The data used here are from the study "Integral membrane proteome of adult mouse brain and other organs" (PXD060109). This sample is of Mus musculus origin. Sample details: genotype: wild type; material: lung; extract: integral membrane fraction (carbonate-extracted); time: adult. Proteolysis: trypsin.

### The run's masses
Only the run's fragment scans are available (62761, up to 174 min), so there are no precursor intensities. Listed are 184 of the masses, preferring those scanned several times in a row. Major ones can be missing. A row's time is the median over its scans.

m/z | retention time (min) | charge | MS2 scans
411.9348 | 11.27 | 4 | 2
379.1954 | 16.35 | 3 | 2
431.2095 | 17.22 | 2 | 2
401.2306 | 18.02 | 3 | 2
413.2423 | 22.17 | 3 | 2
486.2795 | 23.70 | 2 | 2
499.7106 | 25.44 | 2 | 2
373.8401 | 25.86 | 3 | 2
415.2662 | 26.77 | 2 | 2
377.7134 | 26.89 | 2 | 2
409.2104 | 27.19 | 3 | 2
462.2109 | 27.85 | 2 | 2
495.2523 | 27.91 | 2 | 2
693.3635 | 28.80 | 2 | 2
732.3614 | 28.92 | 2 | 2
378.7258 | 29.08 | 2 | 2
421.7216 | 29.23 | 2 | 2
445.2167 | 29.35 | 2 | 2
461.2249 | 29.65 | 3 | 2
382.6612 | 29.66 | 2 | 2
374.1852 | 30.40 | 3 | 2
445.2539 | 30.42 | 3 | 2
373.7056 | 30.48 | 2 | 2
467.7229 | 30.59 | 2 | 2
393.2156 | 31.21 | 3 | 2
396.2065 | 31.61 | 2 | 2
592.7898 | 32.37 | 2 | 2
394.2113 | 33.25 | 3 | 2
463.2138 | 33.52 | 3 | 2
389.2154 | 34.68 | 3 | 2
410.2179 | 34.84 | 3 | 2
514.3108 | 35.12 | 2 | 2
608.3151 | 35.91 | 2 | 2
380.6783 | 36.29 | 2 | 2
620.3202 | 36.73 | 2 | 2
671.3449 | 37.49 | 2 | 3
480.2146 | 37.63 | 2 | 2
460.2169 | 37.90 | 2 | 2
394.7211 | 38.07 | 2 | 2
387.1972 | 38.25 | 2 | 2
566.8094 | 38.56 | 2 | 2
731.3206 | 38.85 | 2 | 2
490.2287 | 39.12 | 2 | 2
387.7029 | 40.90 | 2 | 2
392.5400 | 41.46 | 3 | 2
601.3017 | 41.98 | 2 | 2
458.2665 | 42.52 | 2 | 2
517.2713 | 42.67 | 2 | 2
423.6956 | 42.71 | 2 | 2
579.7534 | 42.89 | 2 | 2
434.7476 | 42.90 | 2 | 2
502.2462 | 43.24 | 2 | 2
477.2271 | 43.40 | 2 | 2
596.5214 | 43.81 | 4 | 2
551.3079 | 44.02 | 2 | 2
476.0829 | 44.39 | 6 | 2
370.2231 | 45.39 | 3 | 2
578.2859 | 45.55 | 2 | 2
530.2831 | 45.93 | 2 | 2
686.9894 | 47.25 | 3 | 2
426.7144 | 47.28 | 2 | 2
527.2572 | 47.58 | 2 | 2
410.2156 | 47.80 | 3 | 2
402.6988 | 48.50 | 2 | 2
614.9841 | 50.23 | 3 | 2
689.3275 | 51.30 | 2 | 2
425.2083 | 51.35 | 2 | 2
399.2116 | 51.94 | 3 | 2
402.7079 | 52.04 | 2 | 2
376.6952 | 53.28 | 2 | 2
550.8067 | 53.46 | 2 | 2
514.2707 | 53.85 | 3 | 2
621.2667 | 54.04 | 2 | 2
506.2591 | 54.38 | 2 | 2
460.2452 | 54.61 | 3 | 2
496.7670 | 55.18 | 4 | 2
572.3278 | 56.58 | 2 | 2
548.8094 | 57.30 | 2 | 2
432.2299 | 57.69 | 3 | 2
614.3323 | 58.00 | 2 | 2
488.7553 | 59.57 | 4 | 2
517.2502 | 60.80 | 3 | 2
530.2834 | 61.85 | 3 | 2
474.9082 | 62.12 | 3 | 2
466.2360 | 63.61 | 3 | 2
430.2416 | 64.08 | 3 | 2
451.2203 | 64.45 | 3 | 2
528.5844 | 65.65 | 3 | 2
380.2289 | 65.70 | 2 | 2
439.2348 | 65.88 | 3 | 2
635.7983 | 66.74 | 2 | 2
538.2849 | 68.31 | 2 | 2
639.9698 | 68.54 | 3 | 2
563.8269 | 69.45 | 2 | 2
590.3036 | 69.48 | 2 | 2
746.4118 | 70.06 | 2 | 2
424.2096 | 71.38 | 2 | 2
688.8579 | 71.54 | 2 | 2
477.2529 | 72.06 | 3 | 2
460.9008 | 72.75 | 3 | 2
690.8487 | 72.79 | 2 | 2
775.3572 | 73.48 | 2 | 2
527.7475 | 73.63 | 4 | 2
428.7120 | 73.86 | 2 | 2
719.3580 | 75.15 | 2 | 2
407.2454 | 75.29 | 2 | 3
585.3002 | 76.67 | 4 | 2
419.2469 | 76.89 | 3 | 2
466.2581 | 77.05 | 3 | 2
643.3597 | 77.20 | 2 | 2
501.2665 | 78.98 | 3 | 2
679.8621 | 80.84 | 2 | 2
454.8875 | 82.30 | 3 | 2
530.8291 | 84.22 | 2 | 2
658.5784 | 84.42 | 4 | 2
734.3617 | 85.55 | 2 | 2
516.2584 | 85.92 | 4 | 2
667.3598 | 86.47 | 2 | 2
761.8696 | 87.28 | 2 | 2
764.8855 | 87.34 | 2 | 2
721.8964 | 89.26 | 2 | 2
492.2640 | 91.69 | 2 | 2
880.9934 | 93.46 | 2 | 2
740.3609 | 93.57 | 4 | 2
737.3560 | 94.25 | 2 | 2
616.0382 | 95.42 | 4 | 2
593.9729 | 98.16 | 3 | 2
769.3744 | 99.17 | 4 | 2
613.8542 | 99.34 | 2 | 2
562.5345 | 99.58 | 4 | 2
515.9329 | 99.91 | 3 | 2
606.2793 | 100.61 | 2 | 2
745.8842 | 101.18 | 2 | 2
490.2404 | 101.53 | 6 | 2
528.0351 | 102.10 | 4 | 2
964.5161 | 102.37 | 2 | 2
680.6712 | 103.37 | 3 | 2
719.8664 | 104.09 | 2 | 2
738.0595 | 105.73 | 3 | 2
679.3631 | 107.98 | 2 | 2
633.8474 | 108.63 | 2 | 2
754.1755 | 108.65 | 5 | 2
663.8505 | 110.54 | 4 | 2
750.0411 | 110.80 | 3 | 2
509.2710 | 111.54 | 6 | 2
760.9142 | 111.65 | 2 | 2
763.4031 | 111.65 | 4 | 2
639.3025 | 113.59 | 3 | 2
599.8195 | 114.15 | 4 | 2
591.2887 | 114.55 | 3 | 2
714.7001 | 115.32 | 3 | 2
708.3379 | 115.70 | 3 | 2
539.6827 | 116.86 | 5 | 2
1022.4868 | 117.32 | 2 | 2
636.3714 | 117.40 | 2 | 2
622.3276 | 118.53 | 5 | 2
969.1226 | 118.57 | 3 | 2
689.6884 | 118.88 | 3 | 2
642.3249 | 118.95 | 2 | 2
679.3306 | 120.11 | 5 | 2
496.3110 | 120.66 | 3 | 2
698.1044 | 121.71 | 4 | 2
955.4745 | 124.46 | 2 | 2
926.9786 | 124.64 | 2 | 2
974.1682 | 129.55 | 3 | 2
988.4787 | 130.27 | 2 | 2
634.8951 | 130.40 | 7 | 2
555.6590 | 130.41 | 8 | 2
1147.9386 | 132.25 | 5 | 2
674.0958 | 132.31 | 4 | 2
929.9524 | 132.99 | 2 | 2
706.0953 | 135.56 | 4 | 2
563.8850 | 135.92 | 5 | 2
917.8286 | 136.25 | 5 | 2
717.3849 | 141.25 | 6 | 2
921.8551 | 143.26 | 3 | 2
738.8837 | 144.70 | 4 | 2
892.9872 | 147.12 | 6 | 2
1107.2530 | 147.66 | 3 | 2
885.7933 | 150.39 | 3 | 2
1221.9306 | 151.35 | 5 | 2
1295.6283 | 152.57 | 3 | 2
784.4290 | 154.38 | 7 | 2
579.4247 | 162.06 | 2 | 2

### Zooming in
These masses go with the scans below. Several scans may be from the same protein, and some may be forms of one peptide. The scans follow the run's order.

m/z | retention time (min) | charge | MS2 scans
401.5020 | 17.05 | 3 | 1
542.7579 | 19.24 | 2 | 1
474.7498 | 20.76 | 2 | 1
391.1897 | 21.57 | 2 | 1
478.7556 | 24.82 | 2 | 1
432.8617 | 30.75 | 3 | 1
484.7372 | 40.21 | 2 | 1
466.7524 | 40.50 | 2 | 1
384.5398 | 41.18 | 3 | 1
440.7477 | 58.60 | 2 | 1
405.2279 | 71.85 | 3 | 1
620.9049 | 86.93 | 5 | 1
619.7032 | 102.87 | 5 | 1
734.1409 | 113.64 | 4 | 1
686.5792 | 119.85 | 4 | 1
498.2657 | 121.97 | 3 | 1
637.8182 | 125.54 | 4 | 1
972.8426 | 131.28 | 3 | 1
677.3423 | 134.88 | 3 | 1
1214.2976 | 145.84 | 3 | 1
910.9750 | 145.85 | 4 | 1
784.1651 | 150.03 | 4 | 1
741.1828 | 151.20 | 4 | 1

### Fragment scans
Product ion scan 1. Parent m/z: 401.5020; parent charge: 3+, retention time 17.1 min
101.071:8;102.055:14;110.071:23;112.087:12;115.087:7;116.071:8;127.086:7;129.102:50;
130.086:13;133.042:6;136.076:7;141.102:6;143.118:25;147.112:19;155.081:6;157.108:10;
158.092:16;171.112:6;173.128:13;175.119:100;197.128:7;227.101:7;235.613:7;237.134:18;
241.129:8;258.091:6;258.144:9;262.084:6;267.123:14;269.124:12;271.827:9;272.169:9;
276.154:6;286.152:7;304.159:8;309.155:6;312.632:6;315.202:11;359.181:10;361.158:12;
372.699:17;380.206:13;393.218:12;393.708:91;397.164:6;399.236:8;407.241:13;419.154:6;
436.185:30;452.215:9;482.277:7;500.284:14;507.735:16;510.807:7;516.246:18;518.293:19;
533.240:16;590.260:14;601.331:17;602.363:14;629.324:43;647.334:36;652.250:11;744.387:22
Annotation:
ion	m/z
y1 +K	147.112
y2 +E	276.154
y3 +C[Carbamidomethyl]	436.185
y4 +P	533.240
y4^2	267.123
y5 +G	590.260
b2 +VH	237.134
b3 +C[Carbamidomethyl]	397.164
y1-18	129.102
y1-17	130.086
y2-18	258.144
y3-17	419.154
b6-18	652.250
imm(E)	102.055
imm(H)	110.071
imm(C(cam))	133.042
Call: VHC[Carbamidomethyl]TDGPC[Carbamidomethyl]EK
P(correct): 99%
Lower-ranked matches: none
Protein: Zinc transporter ZIP4 (Slc39a4, Q78IQ7)

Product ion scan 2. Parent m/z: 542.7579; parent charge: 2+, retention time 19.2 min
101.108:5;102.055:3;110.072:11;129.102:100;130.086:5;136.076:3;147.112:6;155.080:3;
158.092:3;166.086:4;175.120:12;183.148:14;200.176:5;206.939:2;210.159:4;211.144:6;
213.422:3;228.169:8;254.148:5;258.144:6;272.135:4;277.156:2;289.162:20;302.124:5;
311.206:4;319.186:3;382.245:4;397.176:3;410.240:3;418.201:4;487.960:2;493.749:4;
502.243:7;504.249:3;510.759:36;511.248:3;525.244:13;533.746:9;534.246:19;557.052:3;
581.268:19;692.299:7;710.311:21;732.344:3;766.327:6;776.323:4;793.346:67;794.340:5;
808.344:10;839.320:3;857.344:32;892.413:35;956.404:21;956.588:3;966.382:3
Annotation:
ion	m/z
y1 +R	175.120
y2 +N	289.162
y3 +E	418.201
y4 +Y	581.268
y5 +E	710.311
y6 +M[Oxidation]	857.344
y7 +V	956.404
b2 +KV	228.169
b4 +M[Oxidation]E	504.249
y1-17	158.092
y2-17	272.135
y5-18	692.299
y6-64	793.346
y7-64	892.413
b2-18	210.159
b2-17	211.144
b3-64	311.206
a1	101.108
a2	200.176
prec-64^2	510.759
prec-18^2	533.746
prec-17^2	534.246
imm(E)	102.055
imm(Y)	136.076
Call: KVM[Oxidation]EYENR
P(correct): 99%
Lower-ranked matches: none
Protein: Calcium uptake protein 1, mitochondrial (Micu1, Q8VCX5)

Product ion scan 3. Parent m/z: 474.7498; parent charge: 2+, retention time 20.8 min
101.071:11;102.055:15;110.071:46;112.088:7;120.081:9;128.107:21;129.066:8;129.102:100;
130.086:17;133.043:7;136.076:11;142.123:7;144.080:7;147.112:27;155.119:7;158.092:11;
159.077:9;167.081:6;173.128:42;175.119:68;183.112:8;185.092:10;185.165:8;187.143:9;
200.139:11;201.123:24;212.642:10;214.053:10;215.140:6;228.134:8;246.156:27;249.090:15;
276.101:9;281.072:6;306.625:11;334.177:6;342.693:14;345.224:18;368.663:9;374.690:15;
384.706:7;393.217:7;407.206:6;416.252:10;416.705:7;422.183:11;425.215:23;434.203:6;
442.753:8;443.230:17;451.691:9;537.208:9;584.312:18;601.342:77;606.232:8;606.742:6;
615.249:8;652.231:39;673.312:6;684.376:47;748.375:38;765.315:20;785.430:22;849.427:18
Annotation:
ion	m/z
y1 +R	175.119
y2 +A	246.156
y3 +V	345.224
y5 +QQ	601.342
y6 +M[Oxidation]	748.375
y6^2	374.690
y7 +T	849.427
y7^2	425.215
b2 +VT	201.123
y1-17	158.092
y5-17	584.312
y6-64	684.376
y6-64^2	342.693
y7-64	785.430
y7-64^2	393.217
y7-17^2	416.705
b2-18	183.112
a2	173.128
prec-64^2	442.753
imm(Q)	101.071
imm(R-17)	112.088
Call: VTM[Oxidation]QQVAR
P(correct): 99%
Lower-ranked matches: none
Protein: Calcium uptake protein 1, mitochondrial (Micu1, Q8VCX5)
Likely co-fragmented peptide: KEDM[Oxidation]HLDDC[Carbamidomethyl]SR (3+), giving y3 422.183, y4 537.208, y5 652.231, y6 765.315

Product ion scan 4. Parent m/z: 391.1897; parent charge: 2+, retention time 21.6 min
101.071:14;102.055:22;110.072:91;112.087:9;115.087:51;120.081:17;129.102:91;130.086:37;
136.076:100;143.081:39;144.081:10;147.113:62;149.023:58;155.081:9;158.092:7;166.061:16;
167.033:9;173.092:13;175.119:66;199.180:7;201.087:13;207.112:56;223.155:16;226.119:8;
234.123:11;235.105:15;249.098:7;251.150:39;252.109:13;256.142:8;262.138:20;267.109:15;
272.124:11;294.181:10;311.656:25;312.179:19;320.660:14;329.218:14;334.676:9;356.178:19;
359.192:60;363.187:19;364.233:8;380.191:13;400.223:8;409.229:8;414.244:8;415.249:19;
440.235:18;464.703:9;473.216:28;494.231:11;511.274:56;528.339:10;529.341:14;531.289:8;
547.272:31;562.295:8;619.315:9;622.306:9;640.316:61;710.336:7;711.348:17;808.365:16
Annotation:
ion	m/z
y1 +K	147.113
y2 +D	262.138
y3 +P	359.192
y5 +ST	547.272
y6 +Y	710.336
b2 +AY	235.105
y1-18	129.102
y1-17	130.086
a2	207.112
imm(Y)	136.076
Call: AYSTPDK
P(correct): 98%
Lower-ranked matches: none
Protein: Calcium uptake protein 1, mitochondrial (Micu1, Q8VCX5)

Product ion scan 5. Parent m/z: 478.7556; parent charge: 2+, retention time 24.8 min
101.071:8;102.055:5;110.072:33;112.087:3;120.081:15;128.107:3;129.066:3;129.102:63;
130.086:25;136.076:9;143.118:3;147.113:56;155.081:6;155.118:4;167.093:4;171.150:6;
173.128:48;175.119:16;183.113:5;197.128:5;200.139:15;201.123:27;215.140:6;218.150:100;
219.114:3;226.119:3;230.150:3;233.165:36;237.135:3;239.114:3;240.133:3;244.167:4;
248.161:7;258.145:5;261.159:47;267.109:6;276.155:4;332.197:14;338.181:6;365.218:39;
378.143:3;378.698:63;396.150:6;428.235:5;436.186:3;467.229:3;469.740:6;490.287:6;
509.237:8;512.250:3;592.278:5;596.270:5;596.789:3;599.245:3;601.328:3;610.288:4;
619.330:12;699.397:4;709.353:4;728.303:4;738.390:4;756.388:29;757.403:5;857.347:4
Annotation:
ion	m/z
y1 +K	147.113
y2 +T	248.161
y4 +EL	490.287
y5 +E	619.330
y6 +H	756.388
y6^2	378.698
y7^2 +V	428.235
b2 +TV	201.123
b3 +H	338.181
b4 +E	467.229
b5 +E	596.270
b6 +L	709.353
y1-18	129.102
y1-17	130.086
y2-18	230.150
y4-17^2	237.135
b2-18	183.113
a2	173.128
internal LT-18	197.128
internal LT	215.140
internal HE-28	239.114
internal HE	267.109
internal HEE-18	378.143
internal HEE	396.150
internal HEEL	509.237
imm(E)	102.055
imm(H)	110.072
Call: TVHEELTK
P(correct): 99%
Lower-ranked matches: none
Protein: Dedicator of cytokinesis protein 9 (Dock9, Q8BIK4)

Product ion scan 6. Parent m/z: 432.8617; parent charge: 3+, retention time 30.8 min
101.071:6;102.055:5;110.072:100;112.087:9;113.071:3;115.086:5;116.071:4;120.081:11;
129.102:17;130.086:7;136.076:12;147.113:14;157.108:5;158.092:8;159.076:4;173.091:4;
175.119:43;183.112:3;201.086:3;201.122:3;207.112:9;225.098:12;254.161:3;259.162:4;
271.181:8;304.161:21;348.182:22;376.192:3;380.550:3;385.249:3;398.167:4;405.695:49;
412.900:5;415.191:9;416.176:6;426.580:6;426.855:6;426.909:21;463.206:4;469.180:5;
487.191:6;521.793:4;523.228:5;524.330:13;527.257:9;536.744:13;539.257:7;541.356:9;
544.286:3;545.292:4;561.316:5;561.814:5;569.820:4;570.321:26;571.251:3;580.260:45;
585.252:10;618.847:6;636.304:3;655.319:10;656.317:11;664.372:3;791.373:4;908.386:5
Annotation:
ion	m/z
y1 +R	175.119
y3 +NS	376.192
y4 +Y	539.257
y5^2 +R	348.182
y6^2 +D	405.695
y7^2 +D	463.206
y8^2 +F	536.744
y9^2 +S	580.260
b2 +HS	225.098
b4 +FD	487.191
y1-18	157.108
y1-17	158.092
y7-17	908.386
y9-18^2	571.251
b4-18	469.180
prec-18^3	426.855
imm(H)	110.072
imm(R-17)	112.087
imm(F)	120.081
imm(Y)	136.076
Call: HSFDDRYNSR
P(correct): 99%
Lower-ranked matches: none
Protein: Dedicator of cytokinesis protein 9 (Dock9, Q8BIK4)

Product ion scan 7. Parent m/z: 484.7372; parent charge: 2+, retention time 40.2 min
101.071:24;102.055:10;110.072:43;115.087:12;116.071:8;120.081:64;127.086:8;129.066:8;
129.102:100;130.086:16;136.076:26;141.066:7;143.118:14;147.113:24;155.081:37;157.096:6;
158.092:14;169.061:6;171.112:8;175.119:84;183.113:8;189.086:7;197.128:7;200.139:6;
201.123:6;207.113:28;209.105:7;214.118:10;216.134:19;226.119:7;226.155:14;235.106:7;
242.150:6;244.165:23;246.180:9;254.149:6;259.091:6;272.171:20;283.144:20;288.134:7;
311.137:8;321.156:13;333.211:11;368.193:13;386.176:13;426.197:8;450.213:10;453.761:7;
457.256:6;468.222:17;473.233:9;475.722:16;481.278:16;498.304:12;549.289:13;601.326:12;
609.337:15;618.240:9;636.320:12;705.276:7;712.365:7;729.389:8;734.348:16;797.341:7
Annotation:
ion	m/z
y2 +KV	246.180
y3 +S	333.211
y5 +SE	549.289
y6 +S	636.320
b8^2	426.197
b2-17	169.061
b6-18	618.240
b7-18	705.276
a1	101.071
a2	158.092
imm(E)	102.055
imm(F)	120.081
Call: QGFSSESKV
P(correct): 99%
Lower-ranked matches: none
Protein: Beta-1 adrenergic receptor (Adrb1, P34971)

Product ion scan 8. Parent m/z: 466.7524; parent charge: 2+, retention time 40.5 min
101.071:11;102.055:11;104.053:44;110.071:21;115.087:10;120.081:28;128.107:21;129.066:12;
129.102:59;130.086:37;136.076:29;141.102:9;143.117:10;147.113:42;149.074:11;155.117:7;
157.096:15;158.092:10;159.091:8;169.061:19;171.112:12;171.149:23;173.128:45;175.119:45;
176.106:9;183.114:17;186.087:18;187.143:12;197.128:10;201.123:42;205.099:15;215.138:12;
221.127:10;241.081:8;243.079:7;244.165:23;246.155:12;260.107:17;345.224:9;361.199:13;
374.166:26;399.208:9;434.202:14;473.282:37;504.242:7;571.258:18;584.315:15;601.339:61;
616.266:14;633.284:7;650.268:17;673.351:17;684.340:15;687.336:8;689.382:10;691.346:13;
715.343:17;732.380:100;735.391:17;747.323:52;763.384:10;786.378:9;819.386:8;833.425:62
Compared with scan 3, this peptide measures about 15.99 Da lighter. Recurring here: scan 3's b2, y1, y2, y3 and y5. Moved by the same mass: scan 3's y6 to 732.380, y7 to 833.425.
Annotation:
ion	m/z
y1 +R	175.119
y2 +A	246.155
y3 +V	345.224
y4 +Q	473.282
y5 +Q	601.339
y6 +M	732.380
y7 +T	833.425
b2 +VT	201.123
y1-17	158.092
y5-17	584.315
b2-18	183.114
b5-17	571.258
a2	173.128
internal VA-28	143.117
internal VA	171.112
internal MQ	260.107
imm(Q)	101.071
imm(M)	104.053
Call: VTMQQVAR
P(correct): 99%
Lower-ranked matches: none
Protein: Calcium uptake protein 1, mitochondrial (Micu1, Q8VCX5)

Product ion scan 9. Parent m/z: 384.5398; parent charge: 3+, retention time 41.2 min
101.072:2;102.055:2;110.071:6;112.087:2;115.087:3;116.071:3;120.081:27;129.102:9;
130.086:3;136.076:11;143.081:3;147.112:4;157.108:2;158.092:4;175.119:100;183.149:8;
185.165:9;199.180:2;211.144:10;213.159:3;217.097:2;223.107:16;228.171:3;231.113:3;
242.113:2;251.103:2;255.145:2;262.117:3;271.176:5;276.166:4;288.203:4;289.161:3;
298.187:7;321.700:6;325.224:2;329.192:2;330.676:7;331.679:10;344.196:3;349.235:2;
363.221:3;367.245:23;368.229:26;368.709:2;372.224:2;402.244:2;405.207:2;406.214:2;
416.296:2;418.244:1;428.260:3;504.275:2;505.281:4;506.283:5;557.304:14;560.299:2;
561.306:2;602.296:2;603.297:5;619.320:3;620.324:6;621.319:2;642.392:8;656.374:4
Annotation:
ion	m/z
y1 +K	147.112
y3 +LR	416.296
y5 +PE	642.392
y5^2	321.700
y6^2 +T	372.224
b2 +SY	251.103
y1-18	129.102
y1-17	130.086
y6-18^2	363.221
a2	223.107
imm(E)	102.055
imm(R-17)	112.087
imm(Y)	136.076
Call: SYASTPELRK
P(correct): 90%
Lower-ranked matches: none
Protein: Dedicator of cytokinesis protein 9 (Dock9, Q8BIK4) (or a close relative)

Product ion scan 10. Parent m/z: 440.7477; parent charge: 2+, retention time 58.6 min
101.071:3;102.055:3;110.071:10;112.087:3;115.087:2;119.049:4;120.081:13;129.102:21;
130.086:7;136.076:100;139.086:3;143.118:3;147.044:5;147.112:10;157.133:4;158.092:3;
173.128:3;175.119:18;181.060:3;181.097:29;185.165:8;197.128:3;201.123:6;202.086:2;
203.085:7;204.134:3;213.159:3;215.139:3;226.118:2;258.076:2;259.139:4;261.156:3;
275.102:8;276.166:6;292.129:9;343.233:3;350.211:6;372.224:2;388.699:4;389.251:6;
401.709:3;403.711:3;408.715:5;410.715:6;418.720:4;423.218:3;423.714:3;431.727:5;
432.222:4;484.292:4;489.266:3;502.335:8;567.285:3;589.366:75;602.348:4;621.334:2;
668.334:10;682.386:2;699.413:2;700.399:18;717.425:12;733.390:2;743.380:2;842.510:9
Annotation:
ion	m/z
y1 +R	175.119
y2 +T	276.166
y3 +L	389.251
y4 +L	502.335
y5 +S	589.366
y6 +Q	717.425
b2 +YQ	292.129
y1-17	158.092
y2-17	259.139
y3-17	372.224
y6-18	699.413
y6-17	700.399
y6-18^2	350.211
b2-17	275.102
internal SL-28	173.128
internal LT-18	197.128
internal SL	201.123
internal LT	215.139
imm(Q)	101.071
imm(R-17)	112.087
imm(Y)	136.076
Call: YQSLLTR
P(correct): 99%
Lower-ranked matches: none
Protein: Beta-1 adrenergic receptor (Adrb1, P34971)

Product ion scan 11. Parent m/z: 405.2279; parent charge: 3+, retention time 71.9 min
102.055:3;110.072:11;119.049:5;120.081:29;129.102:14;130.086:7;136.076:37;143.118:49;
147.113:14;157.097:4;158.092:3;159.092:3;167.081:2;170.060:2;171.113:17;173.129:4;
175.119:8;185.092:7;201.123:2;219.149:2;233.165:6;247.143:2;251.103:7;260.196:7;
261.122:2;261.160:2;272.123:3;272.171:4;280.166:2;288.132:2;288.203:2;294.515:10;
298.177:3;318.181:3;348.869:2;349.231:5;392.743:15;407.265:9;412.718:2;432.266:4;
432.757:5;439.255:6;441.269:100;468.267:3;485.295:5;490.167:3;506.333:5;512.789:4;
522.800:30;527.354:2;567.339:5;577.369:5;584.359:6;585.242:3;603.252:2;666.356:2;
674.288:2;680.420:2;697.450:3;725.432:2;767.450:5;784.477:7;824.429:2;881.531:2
Annotation:
ion	m/z
y1 +K	147.113
y2 +I	260.196
y3 +F	407.265
y4 +V	506.333
y5 +A	577.369
y1-18	129.102
y1-17	130.086
a2	158.092
imm(H)	110.072
imm(F)	120.081
Call: NANHSLAVFIK
P(correct): 99%
Lower-ranked matches: none
Protein: Dedicator of cytokinesis protein 9 (Dock9, Q8BIK4)

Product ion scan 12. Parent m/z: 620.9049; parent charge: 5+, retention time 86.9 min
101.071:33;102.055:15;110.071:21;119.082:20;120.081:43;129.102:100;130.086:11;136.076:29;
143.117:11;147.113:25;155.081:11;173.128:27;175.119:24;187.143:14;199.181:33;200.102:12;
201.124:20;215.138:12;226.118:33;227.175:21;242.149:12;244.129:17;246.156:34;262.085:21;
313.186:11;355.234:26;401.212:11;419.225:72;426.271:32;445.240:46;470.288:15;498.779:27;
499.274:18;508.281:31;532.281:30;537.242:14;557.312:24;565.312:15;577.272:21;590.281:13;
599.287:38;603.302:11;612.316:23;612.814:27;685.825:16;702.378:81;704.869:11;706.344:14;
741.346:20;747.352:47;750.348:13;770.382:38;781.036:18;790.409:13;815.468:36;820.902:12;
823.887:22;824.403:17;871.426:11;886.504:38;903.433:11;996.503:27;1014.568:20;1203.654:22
Annotation:
ion	m/z
y1 +K	147.113
y4 +GSQ	419.225
b4	470.288
b12^2	704.869
y1-18	129.102
y1-17	130.086
y4-18	401.212
a2	201.124
imm(Q)	101.071
imm(E)	102.055
imm(H)	110.071
imm(Y)	136.076
Call: LDKLPVHVYEVDEEADKDEDAASLGSQK
P(correct): 60%
Lower-ranked matches: none
Protein: Dedicator of cytokinesis protein 9 (Dock9, Q8BIK4), if the peptide is right

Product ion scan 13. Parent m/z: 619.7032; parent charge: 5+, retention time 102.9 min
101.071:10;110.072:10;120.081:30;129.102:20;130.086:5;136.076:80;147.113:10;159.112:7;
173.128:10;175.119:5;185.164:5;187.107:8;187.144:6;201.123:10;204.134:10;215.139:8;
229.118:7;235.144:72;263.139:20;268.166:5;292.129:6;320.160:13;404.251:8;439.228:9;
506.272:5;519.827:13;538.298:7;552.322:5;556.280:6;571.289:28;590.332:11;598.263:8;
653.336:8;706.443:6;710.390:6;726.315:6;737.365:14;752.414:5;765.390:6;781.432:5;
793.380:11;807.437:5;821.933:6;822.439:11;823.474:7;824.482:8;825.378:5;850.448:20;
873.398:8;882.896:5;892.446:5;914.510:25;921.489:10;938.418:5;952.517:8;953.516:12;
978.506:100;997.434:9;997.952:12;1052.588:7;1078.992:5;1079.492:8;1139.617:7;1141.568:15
Annotation:
ion	m/z
y1 +K	147.113
y4 +YC[Carbamidomethyl]Q	598.263
y5 +Q	726.315
y6 +F	873.398
y12^2	825.378
y13^2 +D	882.896
y15^2 +TQ	997.434
y16^2 +Y	1078.992
b2 +IS	201.123
b4 +TH	439.228
b5 +L	552.322
y1-18	129.102
y1-17	130.086
y14-17^2	938.418
a2	173.128
imm(Q)	101.071
imm(H)	110.072
imm(F)	120.081
imm(Y)	136.076
y16^2 13C	1079.492
Call: ISTHLVSTVYTQDQHLHNFFQYC[Carbamidomethyl]QK
P(correct): 90%
Lower-ranked matches: none
Protein: Dedicator of cytokinesis protein 9 (Dock9, Q8BIK4)

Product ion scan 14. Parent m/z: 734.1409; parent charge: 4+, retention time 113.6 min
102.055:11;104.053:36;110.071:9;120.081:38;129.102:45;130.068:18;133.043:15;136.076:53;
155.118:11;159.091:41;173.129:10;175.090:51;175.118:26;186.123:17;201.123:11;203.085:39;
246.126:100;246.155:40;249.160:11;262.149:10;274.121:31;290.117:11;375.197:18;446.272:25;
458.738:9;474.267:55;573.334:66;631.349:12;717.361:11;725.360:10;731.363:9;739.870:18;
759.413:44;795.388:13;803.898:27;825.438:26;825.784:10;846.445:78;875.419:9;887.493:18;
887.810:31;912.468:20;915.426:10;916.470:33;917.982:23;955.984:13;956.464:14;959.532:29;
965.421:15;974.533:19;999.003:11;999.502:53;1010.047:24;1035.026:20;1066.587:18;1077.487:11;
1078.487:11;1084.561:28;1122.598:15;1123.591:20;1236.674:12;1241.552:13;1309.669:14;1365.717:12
Annotation:
ion	m/z
y1 +R	175.118
y2 +S	262.149
y8	916.470
y8^2	458.738
y10 +PA	1084.561
y12 +PQ	1309.669
y15^2 +PDK	825.438
y17^2 +GK	917.982
y18^2 +L	974.533
y19^2 +A	1010.047
y20^2 +L	1066.587
b2 +C[Carbamidomethyl]L	274.121
b21^2	1122.598
a1	133.043
a2	246.126
imm(E)	102.055
Call: C[Carbamidomethyl]LSVENVLALGKPDKPQPAPESVLESR
P(correct): 90%
Lower-ranked matches: none
Protein: Zinc transporter ZIP4 (Slc39a4, Q78IQ7)
Likely co-fragmented peptide: MASSSGEGKELYLSWVVEAR (3+), giving b2 203.085, y2 246.155, b3 290.117, y3 375.197, y4 474.267, y5 573.334, y6 759.413, y7 846.445, y8 959.532, b11 1077.487

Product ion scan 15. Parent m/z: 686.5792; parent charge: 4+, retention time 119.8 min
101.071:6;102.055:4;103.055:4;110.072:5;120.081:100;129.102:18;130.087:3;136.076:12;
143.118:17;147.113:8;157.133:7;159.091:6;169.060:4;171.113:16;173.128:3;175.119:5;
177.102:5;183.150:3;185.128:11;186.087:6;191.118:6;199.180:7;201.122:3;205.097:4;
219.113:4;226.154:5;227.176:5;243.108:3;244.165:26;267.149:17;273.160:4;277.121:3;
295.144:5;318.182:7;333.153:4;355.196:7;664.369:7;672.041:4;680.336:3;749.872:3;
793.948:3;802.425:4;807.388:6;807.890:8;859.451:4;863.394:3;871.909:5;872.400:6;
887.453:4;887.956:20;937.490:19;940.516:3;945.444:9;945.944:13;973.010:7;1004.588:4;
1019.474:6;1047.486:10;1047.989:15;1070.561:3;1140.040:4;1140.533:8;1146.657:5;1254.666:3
Annotation:
ion	m/z
y1 +K	147.113
y2 +P	244.165
y5 +YKE	664.369
y7 +YI	940.516
y10 +GKE	1254.666
y12^2 +ED	749.872
y13^2 +D	807.388
y14^2 +E	871.909
y15^2 +F	945.444
y17^2 +GF	1047.486
y19^2 +GQ	1140.040
b2 +VA	171.113
b3 +F	318.182
y1-18	129.102
y1-17	130.087
y2-18	226.154
y3-18	355.196
y14-17^2	863.394
a2	143.118
internal FG-28	177.102
internal GQ	186.087
internal AF-28	191.118
internal FG	205.097
internal AF	219.113
internal GQG	243.108
internal FF-28	267.149
internal FE	277.121
internal FF	295.144
internal FGQ	333.153
imm(Q)	101.071
imm(E)	102.055
imm(F)	120.081
imm(Y)	136.076
y13^2 13C	807.890
y15^2 13C	945.944
y17^2 13C	1047.989
y19^2 13C	1140.533
Call: VAFFGQGFFEDEDGKEYIYKEPK
P(correct): 99%
Lower-ranked matches: none
Protein: a variant or close relative of Dedicator of cytokinesis protein 9 (Dock9, Q8BIK4)

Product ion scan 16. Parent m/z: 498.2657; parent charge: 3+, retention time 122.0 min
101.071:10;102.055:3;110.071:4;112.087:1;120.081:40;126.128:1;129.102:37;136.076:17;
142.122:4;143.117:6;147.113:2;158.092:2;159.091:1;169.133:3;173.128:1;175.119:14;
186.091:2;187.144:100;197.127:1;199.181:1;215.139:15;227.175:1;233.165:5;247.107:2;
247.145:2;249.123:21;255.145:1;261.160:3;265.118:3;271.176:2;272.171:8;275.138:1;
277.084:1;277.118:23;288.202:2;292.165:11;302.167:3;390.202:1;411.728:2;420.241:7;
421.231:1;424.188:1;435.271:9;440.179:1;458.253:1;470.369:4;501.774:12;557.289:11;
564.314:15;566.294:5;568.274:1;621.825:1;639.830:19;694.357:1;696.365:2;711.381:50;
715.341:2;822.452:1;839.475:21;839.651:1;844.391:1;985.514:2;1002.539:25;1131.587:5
Annotation:
ion	m/z
y1 +R	175.119
y2 +L	288.202
y3 +F	435.271
y4 +E	564.314
y5 +F	711.381
y6 +K	839.475
y6^2	420.241
y7 +Y	1002.539
y7^2	501.774
y8 +E	1131.587
y8^2	566.294
y9^2 +F	639.830
y10^2 +L	696.365
b2 +TL	215.139
y1-17	158.092
y2-17	271.176
y5-17	694.357
y6-17	822.452
y6-17^2	411.728
y7-17	985.514
y8-18^2	557.289
b2-18	197.127
a2	187.144
internal LF-28	233.165
internal FE-28	249.123
internal LF	261.160
internal FE	277.118
internal YK	292.165
internal LFE	390.202
internal FEF	424.188
internal FEY	440.179
internal FEYK	568.274
imm(E)	102.055
imm(R-17)	112.087
imm(F)	120.081
imm(Y)	136.076
Call: TLFEYKFEFLR
P(correct): 99%
Lower-ranked matches: none
Protein: Dedicator of cytokinesis protein 9 (Dock9, Q8BIK4)

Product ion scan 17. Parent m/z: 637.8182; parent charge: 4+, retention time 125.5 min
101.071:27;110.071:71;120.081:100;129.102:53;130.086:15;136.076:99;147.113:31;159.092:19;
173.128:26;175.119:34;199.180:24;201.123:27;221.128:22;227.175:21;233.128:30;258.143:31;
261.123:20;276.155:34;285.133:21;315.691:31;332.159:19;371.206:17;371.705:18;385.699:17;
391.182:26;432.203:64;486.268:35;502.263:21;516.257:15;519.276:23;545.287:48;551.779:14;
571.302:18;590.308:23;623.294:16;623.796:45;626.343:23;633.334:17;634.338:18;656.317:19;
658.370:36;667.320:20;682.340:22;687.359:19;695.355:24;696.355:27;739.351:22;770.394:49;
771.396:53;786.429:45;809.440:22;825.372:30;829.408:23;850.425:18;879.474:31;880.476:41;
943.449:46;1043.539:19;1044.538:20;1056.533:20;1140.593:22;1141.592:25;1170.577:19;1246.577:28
Annotation:
ion	m/z
y1 +K	147.113
y2 +E	276.155
y3 +D	391.182
y4 +K	519.276
y5 +Y	682.340
y6 +F	829.408
y7 +N	943.449
y8 +L	1056.533
y9 +N	1170.577
y10^2 +Y	667.320
y12^2 +GS	739.351
y14^2 +GD	825.372
b3 +FFH	432.203
b4 +L	545.287
b5 +I	658.370
b6 +Q	786.429
y1-18	129.102
y1-17	130.086
y2-18	258.143
internal LI-28	199.180
internal LI	227.175
internal FH	285.133
imm(Q)	101.071
imm(H)	110.071
imm(F)	120.081
imm(Y)	136.076
Call: FFHLIQLGDGSYNLNFYKDEK
P(correct): 99%
Lower-ranked matches: none
Protein: Dedicator of cytokinesis protein 9 (Dock9, Q8BIK4)
Likely co-fragmented peptide: TRLDFHPYAIFLMER (3+), giving y1 175.119, b4 486.268, b5 633.334, y5 695.355, b6 770.394, y7 879.474

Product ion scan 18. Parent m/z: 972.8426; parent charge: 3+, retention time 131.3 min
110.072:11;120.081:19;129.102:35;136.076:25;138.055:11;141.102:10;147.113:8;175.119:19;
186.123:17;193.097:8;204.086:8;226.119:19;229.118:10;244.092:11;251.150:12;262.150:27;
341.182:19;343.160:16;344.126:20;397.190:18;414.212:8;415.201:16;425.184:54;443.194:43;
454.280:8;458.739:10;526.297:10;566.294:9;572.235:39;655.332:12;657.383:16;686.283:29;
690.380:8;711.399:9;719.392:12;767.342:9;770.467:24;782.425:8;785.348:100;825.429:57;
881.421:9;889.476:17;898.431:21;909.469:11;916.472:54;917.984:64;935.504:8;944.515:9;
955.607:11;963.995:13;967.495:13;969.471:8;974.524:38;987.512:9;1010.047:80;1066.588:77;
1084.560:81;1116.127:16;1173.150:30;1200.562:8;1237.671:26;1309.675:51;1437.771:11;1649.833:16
Against scan 14, the neutral mass is about 17.03 Da lighter. The peaks in common include that scan's y8^2, y10, y12, y15^2, y17^2, y18^2, y19^2 and y20^2.
Annotation:
ion	m/z
y1 +R	175.119
y2 +S	262.150
y6	690.380
y8 +PE	916.472
y8^2	458.739
y9 +A	987.512
y10 +P	1084.560
y12 +PQ	1309.675
y12^2	655.332
y13 +K	1437.771
y13^2	719.392
y15 +PD	1649.833
y15^2	825.429
y16^2 +K	889.476
y17^2 +G	917.984
y18^2 +L	974.524
y19^2 +A	1010.047
y20^2 +L	1066.588
y21^2 +V	1116.127
y22^2 +N	1173.150
y23^2 +E	1237.671
b3 +C[Pyro-carbamidomethyl]LS	344.126
b4 +V	443.194
b5 +E	572.235
b6 +N	686.283
b7 +V	785.348
b8 +L	898.431
b9 +A	969.471
y17-17^2	909.469
b4-18	425.184
b7-18	767.342
a4	415.201
internal GK	186.123
internal PQ	226.119
internal VE	229.118
internal EN	244.092
internal KPD	341.182
internal VEN	343.160
internal PDKPQ	566.294
Call: C[Pyro-carbamidomethyl]LSVENVLALGKPDKPQPAPESVLESR
P(correct): 70%
Lower-ranked matches: none
Protein: Zinc transporter ZIP4 (Slc39a4, Q78IQ7), if the peptide is right

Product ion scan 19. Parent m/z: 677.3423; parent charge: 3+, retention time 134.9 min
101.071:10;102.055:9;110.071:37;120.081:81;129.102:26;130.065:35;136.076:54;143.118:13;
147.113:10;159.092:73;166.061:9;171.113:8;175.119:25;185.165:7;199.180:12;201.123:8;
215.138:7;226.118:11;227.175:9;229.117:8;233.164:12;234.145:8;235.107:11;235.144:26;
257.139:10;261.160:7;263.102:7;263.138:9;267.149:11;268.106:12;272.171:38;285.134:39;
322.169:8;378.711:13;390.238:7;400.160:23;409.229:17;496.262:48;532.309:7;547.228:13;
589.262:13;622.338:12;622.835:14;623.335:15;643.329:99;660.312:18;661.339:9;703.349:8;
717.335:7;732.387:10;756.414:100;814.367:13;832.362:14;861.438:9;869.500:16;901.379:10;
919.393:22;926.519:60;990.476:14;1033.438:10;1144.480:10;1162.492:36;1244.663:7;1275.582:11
Annotation:
ion	m/z
y1 +K	147.113
y2 +S	234.145
y4 +GV	390.238
y6 +AA	532.309
y7 +E	661.339
y8 +A	732.387
y9 +E	861.438
y10 +E	990.476
b5	589.262
b7 +PQ	814.367
y1-18	129.102
y7-18	643.329
y7-18^2	322.169
imm(Q)	101.071
imm(E)	102.055
Call: TC[Carbamidomethyl]VDLPQLLEEAEAAGVSK
P(correct): 98%
Lower-ranked matches: none
Protein: Zinc transporter ZIP4 (Slc39a4, Q78IQ7)

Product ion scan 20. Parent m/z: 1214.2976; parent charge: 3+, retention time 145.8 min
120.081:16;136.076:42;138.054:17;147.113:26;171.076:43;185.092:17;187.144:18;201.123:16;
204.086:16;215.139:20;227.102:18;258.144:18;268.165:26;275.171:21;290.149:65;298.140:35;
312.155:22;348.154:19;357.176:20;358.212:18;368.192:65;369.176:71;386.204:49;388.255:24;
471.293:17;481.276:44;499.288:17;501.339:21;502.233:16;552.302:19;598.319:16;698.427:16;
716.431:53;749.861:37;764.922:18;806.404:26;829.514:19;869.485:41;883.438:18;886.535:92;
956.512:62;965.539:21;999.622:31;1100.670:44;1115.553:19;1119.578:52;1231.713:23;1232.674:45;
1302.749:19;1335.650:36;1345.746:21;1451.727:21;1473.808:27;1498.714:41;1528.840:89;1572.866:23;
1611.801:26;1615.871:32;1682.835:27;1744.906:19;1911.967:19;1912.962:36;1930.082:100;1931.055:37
Annotation:
ion	m/z
y1 +K	147.113
y2 +Q	275.171
y3 +L	388.255
y4 +L	501.339
y6 +SQ	716.431
y7 +L	829.514
y8 +G	886.535
y9 +L	999.622
y10 +T	1100.670
y11 +M	1231.713
y12 +A	1302.749
y14 +PE	1528.840
y14^2	764.922
y15 +S	1615.871
y16 +E	1744.906
b3 +DIQ	357.176
b6 +AGL	598.319
b13	1335.650
b14 +Y	1498.714
b14^2	749.861
b15 +L	1611.801
b15^2	806.404
b16 +A	1682.835
y2-17	258.144
b17-18^2	883.438
a2	201.123
internal SP	185.092
internal TL-28	187.144
internal TL	215.139
internal PE	227.102
internal PEA	298.140
imm(Y)	136.076
Call: DIQAGLLASHVDDYLATLESPEAMTLGLSQLLQK
P(correct): 99%
Lower-ranked matches: none
Protein: Zinc transporter ZIP4 (Slc39a4, Q78IQ7)
Likely co-fragmented peptide: GLNTIPLFVQLLYSPIENIQR (2+), giving b4 386.204, b5 499.288, y7 869.485, y8 956.512, y9 1119.578, y11 1345.746, y12 1473.808, y13 1572.866, y16 1930.082

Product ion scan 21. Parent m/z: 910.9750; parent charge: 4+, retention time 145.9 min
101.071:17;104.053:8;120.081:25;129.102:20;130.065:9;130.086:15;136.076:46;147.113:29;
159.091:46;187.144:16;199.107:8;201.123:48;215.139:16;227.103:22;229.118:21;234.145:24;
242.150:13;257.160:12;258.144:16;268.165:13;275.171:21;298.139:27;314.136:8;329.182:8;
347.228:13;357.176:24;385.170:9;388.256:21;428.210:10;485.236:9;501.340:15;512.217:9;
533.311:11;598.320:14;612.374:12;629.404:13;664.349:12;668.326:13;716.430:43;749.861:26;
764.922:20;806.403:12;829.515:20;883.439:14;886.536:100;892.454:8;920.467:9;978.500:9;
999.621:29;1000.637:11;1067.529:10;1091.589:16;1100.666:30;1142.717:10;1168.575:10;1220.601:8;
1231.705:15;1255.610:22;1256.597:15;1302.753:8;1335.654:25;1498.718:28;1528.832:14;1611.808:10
The same neutral mass as scan 20, in a different charge state and at about the same time. The peaks in common include scan 20's y7, y8, y9, y10, y11, y12, y14 and y14^2.
Annotation:
ion	m/z
y1 +K	147.113
y2 +Q	275.171
y3 +L	388.256
y4 +L	501.340
y5 +Q	629.404
y6 +S	716.430
y7 +L	829.515
y8 +G	886.536
y9 +L	999.621
y10 +T	1100.666
y11 +M	1231.705
y12 +A	1302.753
y14 +PE	1528.832
y14^2	764.922
b2 +DI	229.118
b3 +Q	357.176
b4 +A	428.210
b5 +G	485.236
b6 +L	598.320
b13	1335.654
b13^2	668.326
b14 +Y	1498.718
b14^2	749.861
b15 +L	1611.808
b15^2	806.403
b17^2 +AT	892.454
y1-18	129.102
y1-17	130.086
y2-18	257.160
y2-17	258.144
y5-17	612.374
b17-18^2	883.439
a2	201.123
a3	329.182
internal TL-28	187.144
internal PE-28	199.107
internal TL	215.139
internal PE	227.103
internal IQ	242.150
internal PEA	298.139
internal ESP	314.136
internal SPEA	385.170
imm(Q)	101.071
imm(M)	104.053
imm(Y)	136.076
Call: DIQAGLLASHVDDYLATLESPEAMTLGLSQLLQK
P(correct): 99%
Lower-ranked matches: none
Protein: Zinc transporter ZIP4 (Slc39a4, Q78IQ7)

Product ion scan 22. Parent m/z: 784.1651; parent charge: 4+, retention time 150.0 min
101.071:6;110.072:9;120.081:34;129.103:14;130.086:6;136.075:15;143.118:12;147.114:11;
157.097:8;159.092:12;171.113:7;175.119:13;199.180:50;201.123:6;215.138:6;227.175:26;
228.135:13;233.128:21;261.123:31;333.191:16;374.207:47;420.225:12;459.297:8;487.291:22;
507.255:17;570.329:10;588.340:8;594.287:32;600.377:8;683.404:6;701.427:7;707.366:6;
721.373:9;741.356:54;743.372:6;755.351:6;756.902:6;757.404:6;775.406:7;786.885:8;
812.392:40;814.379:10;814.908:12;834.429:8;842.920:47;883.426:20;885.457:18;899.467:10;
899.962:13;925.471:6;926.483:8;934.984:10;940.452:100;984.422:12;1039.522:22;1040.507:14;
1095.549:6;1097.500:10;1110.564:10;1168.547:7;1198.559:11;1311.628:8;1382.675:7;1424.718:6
Annotation:
ion	m/z
y1 +K	147.114
y2 +W	333.191
y3 +S	420.225
y4 +S	507.255
y5 +S	594.287
y6 +F	741.356
y7 +A	812.392
y8 +A	883.426
y9 +G	940.452
y10 +V	1039.522
y11 +A	1110.564
b2 +LL	227.175
b4 +PY	487.291
b5 +L	600.377
y1-18	129.103
y1-17	130.086
a2	199.180
a4	459.297
internal LG-28	143.118
internal VG	157.097
internal LG	171.113
internal IT	215.138
internal AVG	228.135
internal PY-28	233.128
internal PY	261.123
internal LPY	374.207
internal PYLIT	588.340
internal PYLITL	701.427
imm(H)	110.072
imm(F)	120.081
imm(Y)	136.075
imm(W)	159.092
Call: LLPYLITLGDAVHNFADGLAVGAAFSSSWK
P(correct): 90%
Lower-ranked matches: none
Protein: Zinc transporter ZIP4 (Slc39a4, Q78IQ7)

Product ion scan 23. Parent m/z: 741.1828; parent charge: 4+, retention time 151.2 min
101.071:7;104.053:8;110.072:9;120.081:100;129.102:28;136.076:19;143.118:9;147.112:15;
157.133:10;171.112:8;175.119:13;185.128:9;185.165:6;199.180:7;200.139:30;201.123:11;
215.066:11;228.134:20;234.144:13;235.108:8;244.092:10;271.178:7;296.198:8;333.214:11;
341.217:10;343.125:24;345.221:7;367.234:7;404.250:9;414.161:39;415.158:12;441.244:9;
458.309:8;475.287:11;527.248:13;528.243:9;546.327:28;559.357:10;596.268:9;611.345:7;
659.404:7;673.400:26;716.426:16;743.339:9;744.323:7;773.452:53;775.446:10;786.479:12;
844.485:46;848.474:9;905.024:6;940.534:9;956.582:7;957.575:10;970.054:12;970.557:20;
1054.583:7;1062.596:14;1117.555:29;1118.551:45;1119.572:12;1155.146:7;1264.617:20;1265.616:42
Annotation:
ion	m/z
y1 +R	175.119
y3 +VA	345.221
y4 +L	458.309
y5 +T	559.357
y6 +N	673.400
y7 +L	786.479
y9 +GL	956.582
y18^2	970.054
y20^2 +GQ	1062.596
b2 +NL	228.134
b3 +L	341.217
y5-18^2	271.178
y10-17	1054.583
a2	200.139
imm(Q)	101.071
y18^2 13C	970.557
Call: NLLSLLALGQGALDRLELDGLLNTLVAR
P(correct): 90%
Lower-ranked matches: none
Protein: Zinc transporter ZIP4 (Slc39a4, Q78IQ7)

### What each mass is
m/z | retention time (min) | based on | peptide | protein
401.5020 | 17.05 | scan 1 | VHC[Carbamidomethyl]TDGPC[Carbamidomethyl]EK | Slc39a4
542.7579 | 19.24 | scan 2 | KVM[Oxidation]EYENR | Micu1
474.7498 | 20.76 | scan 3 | VTM[Oxidation]QQVAR | Micu1
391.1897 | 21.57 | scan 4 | AYSTPDK | Micu1
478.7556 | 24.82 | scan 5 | TVHEELTK | Dock9
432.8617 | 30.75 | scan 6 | HSFDDRYNSR | Dock9
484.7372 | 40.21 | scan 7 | QGFSSESKV | Adrb1
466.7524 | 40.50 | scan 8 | VTMQQVAR | Micu1
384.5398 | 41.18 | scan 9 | SYASTPELRK | Dock9 (or a close relative)
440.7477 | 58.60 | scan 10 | YQSLLTR | Adrb1
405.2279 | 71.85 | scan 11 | NANHSLAVFIK | Dock9
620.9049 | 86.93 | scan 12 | LDKLPVHVYEVDEEADKDEDAASLGSQK (uncertain) | Dock9, if the peptide is right
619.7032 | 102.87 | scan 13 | ISTHLVSTVYTQDQHLHNFFQYC[Carbamidomethyl]QK | Dock9
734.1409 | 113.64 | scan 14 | C[Carbamidomethyl]LSVENVLALGKPDKPQPAPESVLESR | Slc39a4
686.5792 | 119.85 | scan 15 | VAFFGQGFFEDEDGKEYIYKEPK | a variant or close relative of Dock9
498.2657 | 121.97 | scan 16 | TLFEYKFEFLR | Dock9
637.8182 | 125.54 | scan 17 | FFHLIQLGDGSYNLNFYKDEK | Dock9
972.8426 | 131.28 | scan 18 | C[Pyro-carbamidomethyl]LSVENVLALGKPDKPQPAPESVLESR (uncertain) | Slc39a4, if the peptide is right
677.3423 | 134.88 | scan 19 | TC[Carbamidomethyl]VDLPQLLEEAEAAGVSK | Slc39a4
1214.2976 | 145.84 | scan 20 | DIQAGLLASHVDDYLATLESPEAMTLGLSQLLQK | Slc39a4
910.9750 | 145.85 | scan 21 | DIQAGLLASHVDDYLATLESPEAMTLGLSQLLQK | Slc39a4
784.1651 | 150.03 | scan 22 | LLPYLITLGDAVHNFADGLAVGAAFSSSWK | Slc39a4
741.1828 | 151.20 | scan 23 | NLLSLLALGQGALDRLELDGLLNTLVAR | Slc39a4

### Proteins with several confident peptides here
- Scans 1, 14, 19, 20, 21, 22 and 23: 6 peptides of Zinc transporter ZIP4 (Slc39a4, Q78IQ7). These scans cover residues 26-90, 112-145, 159-177 and 508-537 of its 660 residues. Scan 18 may belong here too.
- Scans 2, 3, 4 and 8: 3 peptides of Calcium uptake protein 1, mitochondrial (Micu1, Q8VCX5). These scans cover residues 112-119, 122-128 and 396-403 of its 477 residues.
- Scans 5, 6, 9, 11, 13, 15, 16 and 17: 8 peptides of Dedicator of cytokinesis protein 9 (Dock9, Q8BIK4) or of its close relatives. Scan 12 may belong here too.
- Scans 7 and 10: 2 peptides of Beta-1 adrenergic receptor (Adrb1, P34971). These scans cover residues 166-172 and 458-466 of its 466 residues.